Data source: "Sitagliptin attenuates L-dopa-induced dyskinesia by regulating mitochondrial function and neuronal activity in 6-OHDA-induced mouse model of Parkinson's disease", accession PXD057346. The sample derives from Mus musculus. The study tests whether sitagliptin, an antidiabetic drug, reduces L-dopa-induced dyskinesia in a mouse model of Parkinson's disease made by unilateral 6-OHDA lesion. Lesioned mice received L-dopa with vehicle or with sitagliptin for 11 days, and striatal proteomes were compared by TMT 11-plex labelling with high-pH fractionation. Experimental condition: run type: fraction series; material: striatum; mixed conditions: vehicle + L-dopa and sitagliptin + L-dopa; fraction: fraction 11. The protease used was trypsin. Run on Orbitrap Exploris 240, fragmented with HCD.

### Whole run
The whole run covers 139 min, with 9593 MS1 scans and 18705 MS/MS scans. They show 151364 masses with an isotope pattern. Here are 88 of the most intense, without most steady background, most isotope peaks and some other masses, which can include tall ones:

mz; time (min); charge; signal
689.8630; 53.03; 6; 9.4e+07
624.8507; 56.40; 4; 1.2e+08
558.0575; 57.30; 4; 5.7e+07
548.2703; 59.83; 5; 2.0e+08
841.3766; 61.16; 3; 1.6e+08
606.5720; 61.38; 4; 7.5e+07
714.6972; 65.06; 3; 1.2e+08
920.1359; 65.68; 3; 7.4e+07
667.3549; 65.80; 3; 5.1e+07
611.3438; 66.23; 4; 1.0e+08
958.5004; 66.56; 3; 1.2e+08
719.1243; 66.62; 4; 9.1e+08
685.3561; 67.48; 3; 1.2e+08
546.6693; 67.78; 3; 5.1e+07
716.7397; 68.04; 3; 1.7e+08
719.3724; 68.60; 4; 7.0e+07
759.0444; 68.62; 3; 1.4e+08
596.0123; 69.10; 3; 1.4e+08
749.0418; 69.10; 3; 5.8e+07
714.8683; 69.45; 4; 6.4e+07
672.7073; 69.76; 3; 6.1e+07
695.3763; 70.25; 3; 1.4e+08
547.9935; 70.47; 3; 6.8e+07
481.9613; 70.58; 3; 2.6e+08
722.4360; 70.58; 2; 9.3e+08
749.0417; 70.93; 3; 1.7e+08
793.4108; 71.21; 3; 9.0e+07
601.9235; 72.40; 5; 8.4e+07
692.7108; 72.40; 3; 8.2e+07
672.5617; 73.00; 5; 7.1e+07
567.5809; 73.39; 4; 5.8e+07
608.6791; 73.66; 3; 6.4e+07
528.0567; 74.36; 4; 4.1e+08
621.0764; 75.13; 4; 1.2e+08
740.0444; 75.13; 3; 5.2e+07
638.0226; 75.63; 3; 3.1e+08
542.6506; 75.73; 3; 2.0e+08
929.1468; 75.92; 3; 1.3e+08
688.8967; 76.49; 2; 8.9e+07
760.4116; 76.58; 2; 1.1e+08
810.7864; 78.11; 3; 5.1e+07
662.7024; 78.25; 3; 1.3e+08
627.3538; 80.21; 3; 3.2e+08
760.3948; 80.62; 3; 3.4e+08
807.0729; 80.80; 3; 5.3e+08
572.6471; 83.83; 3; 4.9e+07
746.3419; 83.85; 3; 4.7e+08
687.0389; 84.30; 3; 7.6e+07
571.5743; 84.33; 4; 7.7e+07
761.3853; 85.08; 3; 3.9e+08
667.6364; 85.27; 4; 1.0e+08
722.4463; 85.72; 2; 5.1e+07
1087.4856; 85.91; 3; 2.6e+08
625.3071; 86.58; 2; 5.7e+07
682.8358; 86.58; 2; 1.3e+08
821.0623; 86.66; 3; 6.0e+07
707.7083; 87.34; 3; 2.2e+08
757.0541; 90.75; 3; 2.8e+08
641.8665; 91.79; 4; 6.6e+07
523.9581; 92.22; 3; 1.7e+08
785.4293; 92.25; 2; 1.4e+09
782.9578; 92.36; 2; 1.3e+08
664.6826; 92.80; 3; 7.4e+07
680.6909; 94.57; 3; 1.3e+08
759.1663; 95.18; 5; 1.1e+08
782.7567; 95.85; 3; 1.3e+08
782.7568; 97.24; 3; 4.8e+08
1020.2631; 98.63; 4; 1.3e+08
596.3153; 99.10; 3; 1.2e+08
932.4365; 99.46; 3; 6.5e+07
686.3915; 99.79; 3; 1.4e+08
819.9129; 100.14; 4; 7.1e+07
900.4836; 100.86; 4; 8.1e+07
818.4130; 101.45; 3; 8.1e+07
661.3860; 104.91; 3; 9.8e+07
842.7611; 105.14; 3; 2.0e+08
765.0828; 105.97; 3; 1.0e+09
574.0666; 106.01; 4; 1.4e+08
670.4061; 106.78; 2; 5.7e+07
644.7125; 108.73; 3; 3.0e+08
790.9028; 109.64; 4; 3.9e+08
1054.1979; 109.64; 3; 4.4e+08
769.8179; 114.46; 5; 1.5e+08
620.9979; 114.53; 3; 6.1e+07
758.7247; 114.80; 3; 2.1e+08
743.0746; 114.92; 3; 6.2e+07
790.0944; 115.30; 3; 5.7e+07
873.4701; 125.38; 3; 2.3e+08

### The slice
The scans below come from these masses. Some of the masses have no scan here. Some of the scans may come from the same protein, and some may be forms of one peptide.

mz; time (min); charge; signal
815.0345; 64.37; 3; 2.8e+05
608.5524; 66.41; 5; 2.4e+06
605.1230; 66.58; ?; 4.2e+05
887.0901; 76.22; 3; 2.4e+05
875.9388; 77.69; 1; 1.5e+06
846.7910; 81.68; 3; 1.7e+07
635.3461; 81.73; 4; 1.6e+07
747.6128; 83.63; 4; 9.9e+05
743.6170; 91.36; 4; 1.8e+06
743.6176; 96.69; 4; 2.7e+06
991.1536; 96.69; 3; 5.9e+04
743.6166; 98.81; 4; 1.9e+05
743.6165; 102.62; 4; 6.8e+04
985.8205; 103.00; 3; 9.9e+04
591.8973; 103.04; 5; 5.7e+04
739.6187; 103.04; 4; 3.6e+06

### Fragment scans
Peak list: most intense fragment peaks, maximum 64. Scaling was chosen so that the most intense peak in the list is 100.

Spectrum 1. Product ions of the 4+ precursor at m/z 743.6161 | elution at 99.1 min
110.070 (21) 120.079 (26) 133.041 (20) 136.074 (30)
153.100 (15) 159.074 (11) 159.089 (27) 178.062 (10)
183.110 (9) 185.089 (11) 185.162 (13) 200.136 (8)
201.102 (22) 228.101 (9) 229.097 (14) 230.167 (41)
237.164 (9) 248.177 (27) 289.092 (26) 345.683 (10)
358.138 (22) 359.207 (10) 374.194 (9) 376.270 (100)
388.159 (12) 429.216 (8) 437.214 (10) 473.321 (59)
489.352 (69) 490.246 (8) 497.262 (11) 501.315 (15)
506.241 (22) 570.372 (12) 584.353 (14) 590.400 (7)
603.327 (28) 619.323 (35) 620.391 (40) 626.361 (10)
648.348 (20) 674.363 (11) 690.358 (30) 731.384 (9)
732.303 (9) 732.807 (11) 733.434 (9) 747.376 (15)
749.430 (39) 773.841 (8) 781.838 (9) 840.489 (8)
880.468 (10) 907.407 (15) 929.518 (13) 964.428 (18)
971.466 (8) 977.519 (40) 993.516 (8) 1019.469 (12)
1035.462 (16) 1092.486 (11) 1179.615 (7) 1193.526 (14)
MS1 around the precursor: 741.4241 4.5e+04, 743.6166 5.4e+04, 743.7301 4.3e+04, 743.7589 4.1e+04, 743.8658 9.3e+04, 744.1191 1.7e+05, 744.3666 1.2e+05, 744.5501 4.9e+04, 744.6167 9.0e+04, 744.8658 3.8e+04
Marked peaks:
133.041 imm. C(cam)
230.167 tag ion
289.092 internal-AGC(cam)
358.138 internal-PME
359.207 b1+
376.270 y1+
388.159 internal-C(cam)QV
489.352 y2+
506.241 b2+
619.323 b3+
620.391 y3+
626.361 b4-CH4SO+
690.358 b4+
747.376 b5+
749.430 y4+
880.468 y5+
907.407 b6+
964.428 b7+
971.466 b8-CH4SO+
977.519 y6+
1035.462 b8+
1092.486 b9+
1179.615 y8+
1193.526 b10+
Likeliest peptide: (tmt)-EM(ox)LAGC(cam)GAGTC(cam)QVIVTTPMEMLK(tmt)
Certainty: confident, 99%
Protein: Mitochondrial glutamate carrier 1 (Slc25a22, Q9D6M3)

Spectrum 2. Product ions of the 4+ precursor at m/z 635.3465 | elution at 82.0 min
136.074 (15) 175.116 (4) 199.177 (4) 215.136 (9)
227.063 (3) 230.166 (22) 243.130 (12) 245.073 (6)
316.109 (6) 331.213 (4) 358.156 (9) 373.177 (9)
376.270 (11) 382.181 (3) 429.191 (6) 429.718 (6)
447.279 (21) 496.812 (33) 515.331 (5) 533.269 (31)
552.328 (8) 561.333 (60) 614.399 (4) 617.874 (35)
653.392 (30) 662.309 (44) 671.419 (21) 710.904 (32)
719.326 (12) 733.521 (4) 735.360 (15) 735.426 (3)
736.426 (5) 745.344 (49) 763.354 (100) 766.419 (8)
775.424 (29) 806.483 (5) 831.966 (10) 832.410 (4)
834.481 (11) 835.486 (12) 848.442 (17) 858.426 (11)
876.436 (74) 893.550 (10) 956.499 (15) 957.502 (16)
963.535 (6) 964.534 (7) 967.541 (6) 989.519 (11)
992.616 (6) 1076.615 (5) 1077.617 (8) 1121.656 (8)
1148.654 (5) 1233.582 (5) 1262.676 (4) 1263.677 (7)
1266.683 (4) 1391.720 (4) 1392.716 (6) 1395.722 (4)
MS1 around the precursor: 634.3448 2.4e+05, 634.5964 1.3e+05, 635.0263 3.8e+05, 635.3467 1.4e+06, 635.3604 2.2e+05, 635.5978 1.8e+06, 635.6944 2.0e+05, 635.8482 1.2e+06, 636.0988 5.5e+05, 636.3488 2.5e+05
Marked peaks:
215.136 internal-TL
227.063 internal-DE-H2O
230.166 tag ion
243.130 internal-LE
245.073 internal-DE
316.109 internal-EDA
331.213 b1+
358.156 internal-LED
376.270 y1+
429.191 internal-LEDA
447.279 y3++
496.812 y4++
533.269 b3+
552.328 y5-H2O++
561.333 y5++
617.874 y6++
653.392 y7++
662.309 b4+
710.904 y8++
733.521 y2+
735.360 a5+
745.344 b5-H2O+
763.354 b5+
766.419 y9-H2O++
775.424 y9++
831.966 y10++
848.442 a6+
858.426 b6-H2O+
876.436 b6+
893.550 y3+
989.519 b7+
992.616 y4+
1121.656 y5+
1233.582 b9+
Likeliest peptide: (tmt)-TSDETLLEDAIEVC(cam)K(tmt)K(tmt)
Certainty: confident, 99%
Protein: Ubiquitin carboxyl-terminal hydrolase isozyme L3 (Uchl3, Q9JKB1)

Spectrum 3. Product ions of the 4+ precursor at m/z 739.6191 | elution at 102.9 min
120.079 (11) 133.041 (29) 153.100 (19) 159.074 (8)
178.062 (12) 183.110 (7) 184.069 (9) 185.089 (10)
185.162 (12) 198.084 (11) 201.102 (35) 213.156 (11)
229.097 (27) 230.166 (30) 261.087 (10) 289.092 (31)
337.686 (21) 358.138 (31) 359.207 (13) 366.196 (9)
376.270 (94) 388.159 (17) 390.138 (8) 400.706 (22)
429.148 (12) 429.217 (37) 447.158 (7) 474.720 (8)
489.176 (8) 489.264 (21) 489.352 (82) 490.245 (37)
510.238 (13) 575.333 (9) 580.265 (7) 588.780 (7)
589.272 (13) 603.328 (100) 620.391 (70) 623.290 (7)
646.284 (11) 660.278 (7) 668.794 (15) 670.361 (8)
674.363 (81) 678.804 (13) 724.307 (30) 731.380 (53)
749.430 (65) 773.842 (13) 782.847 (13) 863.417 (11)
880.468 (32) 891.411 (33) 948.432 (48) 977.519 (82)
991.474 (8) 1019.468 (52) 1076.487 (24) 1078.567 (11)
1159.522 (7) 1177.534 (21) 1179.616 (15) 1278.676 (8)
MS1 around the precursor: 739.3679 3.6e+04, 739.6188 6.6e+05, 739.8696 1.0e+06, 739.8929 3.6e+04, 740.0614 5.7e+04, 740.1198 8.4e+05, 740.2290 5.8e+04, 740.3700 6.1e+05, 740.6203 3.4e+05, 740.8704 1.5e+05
Against scan 1, the neutral mass is about 15.99 Da lighter. The peaks in common include scan 1's b1+, y1+, y2+, y3+, y4+, y5+, y6+ and y8+. Shifted by that mass: that scan's b2+ to 490.245, b3+ to 603.328, b4+ to 674.363, b5+ to 731.380, b6+ to 891.411.
Marked peaks:
133.041 imm. C(cam)
159.074 internal-GT
185.162 internal-VI-CO
201.102 internal-PM-CO
213.156 internal-VI
229.097 internal-PM
230.166 tag ion
261.087 internal-ME
289.092 internal-C(cam)Q
358.138 internal-PME
359.207 b1+
376.270 y1+
388.159 internal-C(cam)QV
390.138 internal-TC(cam)Q
447.158 internal-GTC(cam)Q
489.176 internal-PMEM
489.264 y6++
489.352 y2+
490.245 b2+
575.333 a3+
603.328 b3+
620.391 y3+
674.363 b4+
731.380 b5+
749.430 y4+
863.417 a6+
880.468 y5+
891.411 b6+
948.432 b7+
977.519 y6+
991.474 a8+
1019.468 b8+
1076.487 b9+
1078.567 y7+
1159.522 b10-H2O+
1177.534 b10+
1179.616 y8+
1278.676 y9+
Likeliest peptide: (tmt)-EMLAGC(cam)GAGTC(cam)QVIVTTPMEMLK(tmt)
Certainty: confident, 99%
Protein: Mitochondrial glutamate carrier 1 (Slc25a22, Q9D6M3)

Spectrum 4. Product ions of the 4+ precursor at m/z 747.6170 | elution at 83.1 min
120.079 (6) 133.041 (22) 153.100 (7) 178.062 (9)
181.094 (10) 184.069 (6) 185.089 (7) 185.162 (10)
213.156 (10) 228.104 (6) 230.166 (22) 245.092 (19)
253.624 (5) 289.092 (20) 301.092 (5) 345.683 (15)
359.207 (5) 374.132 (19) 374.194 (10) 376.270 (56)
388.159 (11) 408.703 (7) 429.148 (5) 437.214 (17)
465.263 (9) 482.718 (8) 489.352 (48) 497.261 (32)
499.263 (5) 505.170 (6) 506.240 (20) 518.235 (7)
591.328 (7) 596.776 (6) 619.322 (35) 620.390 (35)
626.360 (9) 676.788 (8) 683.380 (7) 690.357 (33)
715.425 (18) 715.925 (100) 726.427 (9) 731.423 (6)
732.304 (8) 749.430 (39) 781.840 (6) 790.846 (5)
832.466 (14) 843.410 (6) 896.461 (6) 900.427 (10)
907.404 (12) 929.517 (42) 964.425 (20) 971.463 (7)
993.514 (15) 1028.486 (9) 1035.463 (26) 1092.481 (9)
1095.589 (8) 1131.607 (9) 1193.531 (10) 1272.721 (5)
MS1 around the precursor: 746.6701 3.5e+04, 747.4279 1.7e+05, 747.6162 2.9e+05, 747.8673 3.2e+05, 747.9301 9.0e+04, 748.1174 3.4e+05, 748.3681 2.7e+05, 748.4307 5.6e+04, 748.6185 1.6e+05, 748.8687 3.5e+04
Compared with scan 1, the neutral mass is about 16.00 Da heavier. The peaks in common include that scan's b7+, b8+, b9+, b10+, y1+, y2+, y3+ and y4+. Shifted by that mass: that scan's y5+ to 896.461, y6+ to 993.514.
Marked peaks:
133.041 imm. C(cam)
185.162 internal-VI-CO
213.156 internal-VI
230.166 tag ion
245.092 internal-PM(ox)
289.092 internal-C(cam)Q
359.207 b1+
374.132 internal-PM(ox)E
376.270 y1+
388.159 internal-C(cam)QV
465.263 y6-CH4SO++
489.352 y2+
497.261 y6++
505.170 internal-PM(ox)EM
506.240 b2+
591.328 a3+
619.322 b3+
620.390 y3+
626.360 b4-CH4SO+
683.380 b5-CH4SO+
690.357 b4+
731.423 y4-H2O+
749.430 y4+
832.466 y5-CH4SO+
843.410 b6-CH4SO+
896.461 y5+
900.427 b7-CH4SO+
907.404 b6+
929.517 y6-CH4SO+
964.425 b7+
971.463 b8-CH4SO+
993.514 y6+
1028.486 b9-CH4SO+
1035.463 b8+
1092.481 b9+
1131.607 y8-CH4SO+
1193.531 b10+
Likeliest peptide: (tmt)-EM(ox)LAGC(cam)GAGTC(cam)QVIVTTPM(ox)EMLK(tmt)
Certainty: confident, 99%
Protein: Mitochondrial glutamate carrier 1 (Slc25a22, Q9D6M3)

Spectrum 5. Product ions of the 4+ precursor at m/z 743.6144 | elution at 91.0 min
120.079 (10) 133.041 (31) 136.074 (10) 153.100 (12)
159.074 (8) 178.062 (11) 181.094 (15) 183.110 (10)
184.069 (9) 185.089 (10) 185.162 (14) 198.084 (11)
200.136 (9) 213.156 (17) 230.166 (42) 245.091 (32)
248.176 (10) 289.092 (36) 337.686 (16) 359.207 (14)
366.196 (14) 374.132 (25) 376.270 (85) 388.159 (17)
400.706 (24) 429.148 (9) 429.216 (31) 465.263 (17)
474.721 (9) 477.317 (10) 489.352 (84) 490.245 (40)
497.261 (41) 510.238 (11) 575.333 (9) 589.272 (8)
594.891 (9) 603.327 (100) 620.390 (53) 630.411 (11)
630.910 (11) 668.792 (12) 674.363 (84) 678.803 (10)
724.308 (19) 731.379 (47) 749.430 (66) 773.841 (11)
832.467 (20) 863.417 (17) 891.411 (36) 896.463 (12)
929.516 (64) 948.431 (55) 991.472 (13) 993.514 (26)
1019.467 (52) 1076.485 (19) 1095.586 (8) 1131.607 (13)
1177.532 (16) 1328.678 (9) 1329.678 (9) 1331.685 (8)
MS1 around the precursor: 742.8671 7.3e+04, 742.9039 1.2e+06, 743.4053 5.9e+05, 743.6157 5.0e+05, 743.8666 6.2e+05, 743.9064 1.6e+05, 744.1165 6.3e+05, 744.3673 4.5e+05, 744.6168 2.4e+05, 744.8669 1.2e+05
Same precursor as scan 1, but 8 min earlier. A modification may sit on another residue here, which would move the fragments between the two sites. Recurring here: that scan's b1+, y1+, y2+, y3+ and y4+.
Marked peaks:
133.041 imm. C(cam)
159.074 internal-GT
185.162 internal-VI-CO
213.156 internal-VI
230.166 tag ion
245.091 internal-PM(ox)
289.092 internal-C(cam)Q
359.207 b1+
374.132 internal-PM(ox)E
376.270 y1+
388.159 internal-C(cam)QV
465.263 y6-CH4SO++
489.352 y2+
490.245 b2+
497.261 y6++
575.333 a3+
603.327 b3+
620.390 y3+
674.363 b4+
731.379 b5+
749.430 y4+
832.467 y5-CH4SO+
863.417 a6+
891.411 b6+
896.463 y5+
929.516 y6-CH4SO+
948.431 b7+
991.472 a8+
993.514 y6+
1019.467 b8+
1076.485 b9+
1131.607 y8-CH4SO+
1177.532 b10+
Likeliest peptide: (tmt)-EMLAGC(cam)GAGTC(cam)QVIVTTPM(ox)EMLK(tmt)
Certainty: confident, 99%
Protein: Mitochondrial glutamate carrier 1 (Slc25a22, Q9D6M3)

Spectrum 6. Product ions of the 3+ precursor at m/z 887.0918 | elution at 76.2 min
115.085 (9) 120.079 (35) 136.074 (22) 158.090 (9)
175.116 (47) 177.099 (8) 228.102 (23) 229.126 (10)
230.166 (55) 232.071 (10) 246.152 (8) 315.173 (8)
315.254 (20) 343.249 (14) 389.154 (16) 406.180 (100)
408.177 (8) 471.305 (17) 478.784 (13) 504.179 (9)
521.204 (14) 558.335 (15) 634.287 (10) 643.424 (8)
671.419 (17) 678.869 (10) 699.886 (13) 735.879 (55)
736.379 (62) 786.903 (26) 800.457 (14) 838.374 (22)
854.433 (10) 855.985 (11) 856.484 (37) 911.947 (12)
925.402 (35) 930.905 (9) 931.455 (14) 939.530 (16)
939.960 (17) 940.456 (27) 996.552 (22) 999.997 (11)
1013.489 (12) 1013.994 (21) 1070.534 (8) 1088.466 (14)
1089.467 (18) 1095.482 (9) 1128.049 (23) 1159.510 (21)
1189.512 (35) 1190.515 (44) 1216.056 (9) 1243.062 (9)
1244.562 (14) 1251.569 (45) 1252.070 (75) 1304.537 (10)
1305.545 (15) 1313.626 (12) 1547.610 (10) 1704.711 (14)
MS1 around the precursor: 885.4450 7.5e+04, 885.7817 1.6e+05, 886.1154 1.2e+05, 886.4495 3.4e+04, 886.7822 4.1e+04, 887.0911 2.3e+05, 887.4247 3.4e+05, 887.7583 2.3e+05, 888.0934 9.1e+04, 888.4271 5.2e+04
Marked peaks:
120.079 imm. F
136.074 imm. Y
158.090 y1-NH3+
175.116 y1+
229.126 y2-NH3+
230.166 tag ion
232.071 internal-C(cam)A
246.152 y2+
315.254 a1+
343.249 b1+
389.154 y3-NH3+
406.180 y3+
471.305 b2+
478.784 b6++
504.179 y4-NH3+
521.204 y4+
558.335 b3+
634.287 y5+
643.424 a4+
671.419 b4+
735.879 b11++
736.379 b11++ isotope
800.457 b5+
838.374 y7+
925.402 y8+
939.530 b6-NH3+
939.960 b15++
940.456 b15++ isotope
996.552 b7-NH3+
1013.489 b16++
1013.994 b16++ isotope
1088.466 y9+
1089.467 y9+ isotope
1189.512 y10+
1190.515 y10+ isotope
1304.537 y11+
1305.545 y11+ isotope
1547.610 y13+
Likeliest peptide: (tmt)-LQSLERGVNEDTYSGFLDC(cam)AR
Certainty: confident, 99%
Protein: Mitochondrial glutamate carrier 1 (Slc25a22, Q9D6M3)

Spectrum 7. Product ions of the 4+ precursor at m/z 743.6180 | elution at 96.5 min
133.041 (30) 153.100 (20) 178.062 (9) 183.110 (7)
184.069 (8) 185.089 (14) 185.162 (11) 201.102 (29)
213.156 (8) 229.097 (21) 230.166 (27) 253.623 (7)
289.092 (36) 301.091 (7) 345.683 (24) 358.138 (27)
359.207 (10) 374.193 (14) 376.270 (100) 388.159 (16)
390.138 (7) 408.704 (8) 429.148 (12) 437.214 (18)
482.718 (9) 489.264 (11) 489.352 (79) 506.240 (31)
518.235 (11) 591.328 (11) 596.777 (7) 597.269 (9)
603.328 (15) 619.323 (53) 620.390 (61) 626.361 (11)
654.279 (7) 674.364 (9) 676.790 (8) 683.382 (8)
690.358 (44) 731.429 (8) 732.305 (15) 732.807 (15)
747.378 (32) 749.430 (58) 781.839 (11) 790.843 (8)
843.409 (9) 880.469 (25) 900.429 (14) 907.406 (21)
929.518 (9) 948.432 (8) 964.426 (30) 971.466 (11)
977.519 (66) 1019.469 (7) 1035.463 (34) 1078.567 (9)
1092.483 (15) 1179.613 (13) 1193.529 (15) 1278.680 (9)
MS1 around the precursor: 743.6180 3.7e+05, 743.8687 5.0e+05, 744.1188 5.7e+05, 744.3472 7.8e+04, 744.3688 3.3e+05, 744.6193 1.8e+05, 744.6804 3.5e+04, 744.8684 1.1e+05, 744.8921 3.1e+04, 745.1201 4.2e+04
The same precursor as scan 1, but 3 min earlier. Recurring here: scan 1's b10+, y1+, y2+, y3+, y4+, y5+, y6+ and y8+.
Marked peaks:
133.041 imm. C(cam)
185.162 internal-VI-CO
201.102 internal-PM-CO
213.156 internal-VI
229.097 internal-PM
230.166 tag ion
289.092 internal-C(cam)Q
358.138 internal-PME
359.207 b1+
376.270 y1+
388.159 internal-C(cam)QV
390.138 internal-TC(cam)Q
489.264 y6++
489.352 y2+
506.240 b2+
591.328 a3+
619.323 b3+
620.390 y3+
626.361 b4-CH4SO+
683.382 b5-CH4SO+
690.358 b4+
747.378 b5+
749.430 y4+
843.409 b6-CH4SO+
880.469 y5+
900.429 b7-CH4SO+
907.406 b6+
964.426 b7+
971.466 b8-CH4SO+
977.519 y6+
1035.463 b8+
1078.567 y7+
1092.483 b9+
1179.613 y8+
1193.529 b10+
1278.680 y9+
Likeliest peptide: (tmt)-EM(ox)LAGC(cam)GAGTC(cam)QVIVTTPMEMLK(tmt)
Certainty: confident, 99%
Protein: Mitochondrial glutamate carrier 1 (Slc25a22, Q9D6M3)

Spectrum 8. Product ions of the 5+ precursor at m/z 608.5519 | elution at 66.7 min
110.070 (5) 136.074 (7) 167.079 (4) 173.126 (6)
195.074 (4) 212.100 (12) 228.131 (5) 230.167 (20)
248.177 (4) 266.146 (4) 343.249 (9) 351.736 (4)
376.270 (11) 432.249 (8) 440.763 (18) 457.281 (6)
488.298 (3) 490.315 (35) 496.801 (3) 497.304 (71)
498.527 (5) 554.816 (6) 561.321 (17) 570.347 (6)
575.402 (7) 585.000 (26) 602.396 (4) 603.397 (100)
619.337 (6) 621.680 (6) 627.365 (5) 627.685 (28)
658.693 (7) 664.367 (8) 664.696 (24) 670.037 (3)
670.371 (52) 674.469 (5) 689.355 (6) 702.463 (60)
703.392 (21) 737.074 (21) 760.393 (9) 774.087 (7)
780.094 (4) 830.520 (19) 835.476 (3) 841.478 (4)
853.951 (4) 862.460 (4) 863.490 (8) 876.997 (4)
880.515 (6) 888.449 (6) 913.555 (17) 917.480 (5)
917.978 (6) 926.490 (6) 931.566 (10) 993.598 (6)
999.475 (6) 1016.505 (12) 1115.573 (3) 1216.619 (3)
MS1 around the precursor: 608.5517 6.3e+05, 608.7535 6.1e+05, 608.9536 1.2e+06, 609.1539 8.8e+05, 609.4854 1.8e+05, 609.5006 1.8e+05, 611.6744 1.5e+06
Marked peaks:
110.070 imm. H
228.131 internal-VQ
230.167 tag ion
343.249 b1+
376.270 y1+
432.249 y6-NH3++
440.763 y6++
490.315 b2+
497.304 y7++
554.816 y8++
561.321 y11+++
570.347 y3+
575.402 a3+
585.000 y12+++
603.397 b3+
619.337 y9++
627.685 y13+++
670.371 y14+++
674.469 a4+
689.355 internal-SK(tmt)ED
702.463 b4+
703.392 y15+++
737.074 y16+++
830.520 b5+
841.478 y11++
863.490 y6-NH3+
876.997 y12++
880.515 y6+
913.555 b6-H2O+
931.566 b6+
993.598 y7+
Likeliest peptide: (tmt)-LFLVQTVQQASK(tmt)EDIPGRGHK(tmt)
Certainty: confident, 99%
Protein: Latexin (Lxn, P70202)

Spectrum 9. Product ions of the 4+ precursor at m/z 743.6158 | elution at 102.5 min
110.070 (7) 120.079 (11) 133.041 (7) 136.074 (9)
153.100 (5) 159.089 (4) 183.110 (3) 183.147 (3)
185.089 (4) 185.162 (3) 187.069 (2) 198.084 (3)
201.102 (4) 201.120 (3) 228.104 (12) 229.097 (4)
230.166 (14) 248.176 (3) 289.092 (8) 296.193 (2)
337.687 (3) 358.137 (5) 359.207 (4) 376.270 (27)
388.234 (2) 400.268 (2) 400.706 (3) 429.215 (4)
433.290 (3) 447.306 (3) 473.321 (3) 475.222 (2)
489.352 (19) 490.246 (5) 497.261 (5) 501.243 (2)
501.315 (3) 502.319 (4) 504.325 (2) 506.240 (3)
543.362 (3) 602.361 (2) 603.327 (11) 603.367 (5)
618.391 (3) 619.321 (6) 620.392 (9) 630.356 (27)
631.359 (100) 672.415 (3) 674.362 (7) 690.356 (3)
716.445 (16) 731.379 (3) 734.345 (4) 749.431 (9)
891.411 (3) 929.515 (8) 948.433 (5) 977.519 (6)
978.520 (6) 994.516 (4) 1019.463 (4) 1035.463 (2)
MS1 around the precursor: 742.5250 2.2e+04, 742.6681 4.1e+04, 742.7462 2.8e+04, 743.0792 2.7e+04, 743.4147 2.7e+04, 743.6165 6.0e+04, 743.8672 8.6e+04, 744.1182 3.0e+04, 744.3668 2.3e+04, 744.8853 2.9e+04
The same precursor as scan 1, but 3 min later. A modification may sit on another residue here, which would move the fragments between the two sites. Shared peaks include that scan's b1+, y1+, y2+, y3+ and y4+.
Marked peaks:
133.041 imm. C(cam)
230.166 tag ion
289.092 internal-AGC(cam)
359.207 b1+
376.270 y1+
489.352 y2+
490.246 b2+
497.261 y6++
501.243 internal-C(cam)QVI
603.327 b3+
603.367 y3-NH3+
620.392 y3+
674.362 b4+
731.379 b5+
749.431 y4+
891.411 b6+
929.515 y6-CH4SO+
948.433 b7+
1019.463 b8+
Likeliest peptide: (tmt)-EMLAGC(cam)GAGTC(cam)QVIVTTPM(ox)EMLK(tmt)
Certainty: confident, 99%
Protein: Mitochondrial glutamate carrier 1 (Slc25a22, Q9D6M3)

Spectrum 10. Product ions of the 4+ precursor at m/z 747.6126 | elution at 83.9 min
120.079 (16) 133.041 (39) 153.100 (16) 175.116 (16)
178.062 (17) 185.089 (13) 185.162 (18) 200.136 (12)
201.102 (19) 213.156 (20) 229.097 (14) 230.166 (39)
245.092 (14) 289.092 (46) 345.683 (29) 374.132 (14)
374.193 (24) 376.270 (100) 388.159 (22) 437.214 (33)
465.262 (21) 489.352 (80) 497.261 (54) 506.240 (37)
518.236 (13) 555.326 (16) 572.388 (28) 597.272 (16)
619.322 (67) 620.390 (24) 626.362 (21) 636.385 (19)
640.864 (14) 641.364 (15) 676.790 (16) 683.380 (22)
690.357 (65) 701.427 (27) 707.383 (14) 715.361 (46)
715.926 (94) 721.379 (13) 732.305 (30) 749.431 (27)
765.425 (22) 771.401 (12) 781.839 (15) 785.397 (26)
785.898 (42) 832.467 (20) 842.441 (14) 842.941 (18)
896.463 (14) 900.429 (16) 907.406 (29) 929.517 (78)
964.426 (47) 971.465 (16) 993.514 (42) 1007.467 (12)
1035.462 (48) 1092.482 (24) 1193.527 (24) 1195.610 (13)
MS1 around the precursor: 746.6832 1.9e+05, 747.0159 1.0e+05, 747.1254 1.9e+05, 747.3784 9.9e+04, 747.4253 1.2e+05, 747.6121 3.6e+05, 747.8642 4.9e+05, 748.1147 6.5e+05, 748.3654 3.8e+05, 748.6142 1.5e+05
The same precursor as scan 4. A modification may sit on another residue here, which would move the fragments between the two sites. The peaks in common include that scan's b8+, b9+, b10+, y1+, y2+, y5+, y6+ and y6++.
Marked peaks:
133.041 imm. C(cam)
230.166 tag ion
289.092 internal-AGC(cam)
376.270 y1+
388.159 internal-C(cam)QV
465.262 y6-CH4SO++
489.352 y2+
497.261 y6++
506.240 b2+
555.326 b3-CH4SO+
572.388 y3-CH4SO+
619.322 b3+
626.362 b4-CH4SO+
636.385 y3+
683.380 b5-CH4SO+
690.357 b4+
701.427 y4-CH4SO+
765.425 y4+
832.467 y5-CH4SO+
896.463 y5+
900.429 b7-CH4SO+
907.406 b6+
929.517 y6-CH4SO+
964.426 b7+
971.465 b8-CH4SO+
993.514 y6+
1007.467 a8+
1035.462 b8+
1092.482 b9+
1193.527 b10+
1195.610 y8+
Likeliest peptide: (tmt)-EM(ox)LAGC(cam)GAGTC(cam)QVIVTTPMEM(ox)LK(tmt)
Certainty: tentative, 55%
Lower-ranked matches: (tmt)-EM(ox)LAGC(cam)GAGTC(cam)QVIVTTPM(ox)EMLK(tmt) (tentative, 40%)
The site of the modification is ambiguous.
Protein: Mitochondrial glutamate carrier 1 (Slc25a22, Q9D6M3)

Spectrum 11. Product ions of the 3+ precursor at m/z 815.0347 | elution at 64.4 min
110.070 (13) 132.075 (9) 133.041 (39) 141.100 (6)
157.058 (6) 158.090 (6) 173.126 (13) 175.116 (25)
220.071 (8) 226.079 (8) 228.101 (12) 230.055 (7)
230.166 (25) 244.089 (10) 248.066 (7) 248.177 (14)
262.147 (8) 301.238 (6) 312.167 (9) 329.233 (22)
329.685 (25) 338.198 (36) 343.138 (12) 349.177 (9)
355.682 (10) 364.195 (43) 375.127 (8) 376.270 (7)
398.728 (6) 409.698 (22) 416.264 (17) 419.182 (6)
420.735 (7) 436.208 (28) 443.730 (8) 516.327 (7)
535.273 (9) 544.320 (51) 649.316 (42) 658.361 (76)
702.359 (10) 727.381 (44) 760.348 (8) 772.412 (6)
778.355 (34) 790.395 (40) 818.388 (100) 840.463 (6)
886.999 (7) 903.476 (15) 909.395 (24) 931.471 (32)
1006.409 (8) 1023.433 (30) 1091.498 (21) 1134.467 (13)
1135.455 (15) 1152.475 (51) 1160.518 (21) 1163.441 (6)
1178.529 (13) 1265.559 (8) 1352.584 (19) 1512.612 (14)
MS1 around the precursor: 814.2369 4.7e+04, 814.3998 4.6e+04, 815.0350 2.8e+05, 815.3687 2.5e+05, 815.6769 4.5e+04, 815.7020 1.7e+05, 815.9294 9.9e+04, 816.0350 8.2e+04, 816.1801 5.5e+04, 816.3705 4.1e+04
Marked peaks:
133.041 imm. C(cam)
158.090 y1-NH3+
175.116 y1+
220.071 internal-C(cam)S-CO
226.079 internal-EN-H2O
230.055 internal-C(cam)S-H2O
230.166 tag ion
244.089 internal-EN
248.066 internal-C(cam)S
262.147 y2+
301.238 a1+
329.233 b1+
349.177 y3+
375.127 internal-ENM
416.264 b2+
419.182 y4-NH3+
436.208 y4+
516.327 a3+
535.273 y5+
544.320 b3+
649.316 y6+
658.361 b4+
760.348 y7-H2O+
778.355 y7+
790.395 a5+
818.388 b5+
903.476 a6+
909.395 y8+
931.471 b6+
1006.409 y9-NH3+
1023.433 y9+
1091.498 b7+
1134.467 y10-H2O+
1135.455 y10-NH3+
1152.475 y10+
1160.518 b8-H2O+
1178.529 b8+
1265.559 y11+
1352.584 y12+
1512.612 y13+
Likeliest peptide: (tmt)-VSQNC(cam)IC(cam)SIENMENVSSSR
Certainty: confident, 99%
Protein: RUN domain-containing protein 3B (Rundc3b, Q6PDC0)

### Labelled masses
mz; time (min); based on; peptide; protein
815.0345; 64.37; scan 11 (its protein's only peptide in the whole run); (tmt)-VSQNC(cam)IC(cam)SIENMENVSSSR; Rundc3b (rests on one peptide)
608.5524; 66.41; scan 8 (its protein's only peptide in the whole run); (tmt)-LFLVQTVQQASK(tmt)EDIPGRGHK(tmt); Lxn (rests on one peptide)
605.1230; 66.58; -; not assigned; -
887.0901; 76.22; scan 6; (tmt)-LQSLERGVNEDTYSGFLDC(cam)AR; Slc25a22
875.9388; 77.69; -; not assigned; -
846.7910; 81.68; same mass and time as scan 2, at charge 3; (tmt)-TSDETLLEDAIEVC(cam)K(tmt)K(tmt); Uchl3
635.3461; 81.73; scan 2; (tmt)-TSDETLLEDAIEVC(cam)K(tmt)K(tmt); Uchl3
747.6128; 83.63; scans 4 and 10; (tmt)-EM(ox)LAGC(cam)GAGTC(cam)QVIVTTPM(ox)EMLK(tmt); Slc25a22
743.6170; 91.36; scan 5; (tmt)-EMLAGC(cam)GAGTC(cam)QVIVTTPM(ox)EMLK(tmt); Slc25a22
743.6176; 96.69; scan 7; (tmt)-EM(ox)LAGC(cam)GAGTC(cam)QVIVTTPMEMLK(tmt); Slc25a22
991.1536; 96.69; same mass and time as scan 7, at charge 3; (tmt)-EM(ox)LAGC(cam)GAGTC(cam)QVIVTTPMEMLK(tmt); Slc25a22
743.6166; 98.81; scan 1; (tmt)-EM(ox)LAGC(cam)GAGTC(cam)QVIVTTPMEMLK(tmt); Slc25a22
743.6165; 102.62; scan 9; (tmt)-EMLAGC(cam)GAGTC(cam)QVIVTTPM(ox)EMLK(tmt); Slc25a22
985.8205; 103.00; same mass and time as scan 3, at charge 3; (tmt)-EMLAGC(cam)GAGTC(cam)QVIVTTPMEMLK(tmt); Slc25a22
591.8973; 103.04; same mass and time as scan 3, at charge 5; (tmt)-EMLAGC(cam)GAGTC(cam)QVIVTTPMEMLK(tmt); Slc25a22
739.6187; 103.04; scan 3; (tmt)-EMLAGC(cam)GAGTC(cam)QVIVTTPMEMLK(tmt); Slc25a22

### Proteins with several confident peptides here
- Scans 1, 3, 4, 5, 6, 7, 9 and 10: 2 peptides of Mitochondrial glutamate carrier 1 (Slc25a22, Q9D6M3). These scans cover residues 106-128 and 253-273 of its 323 residues.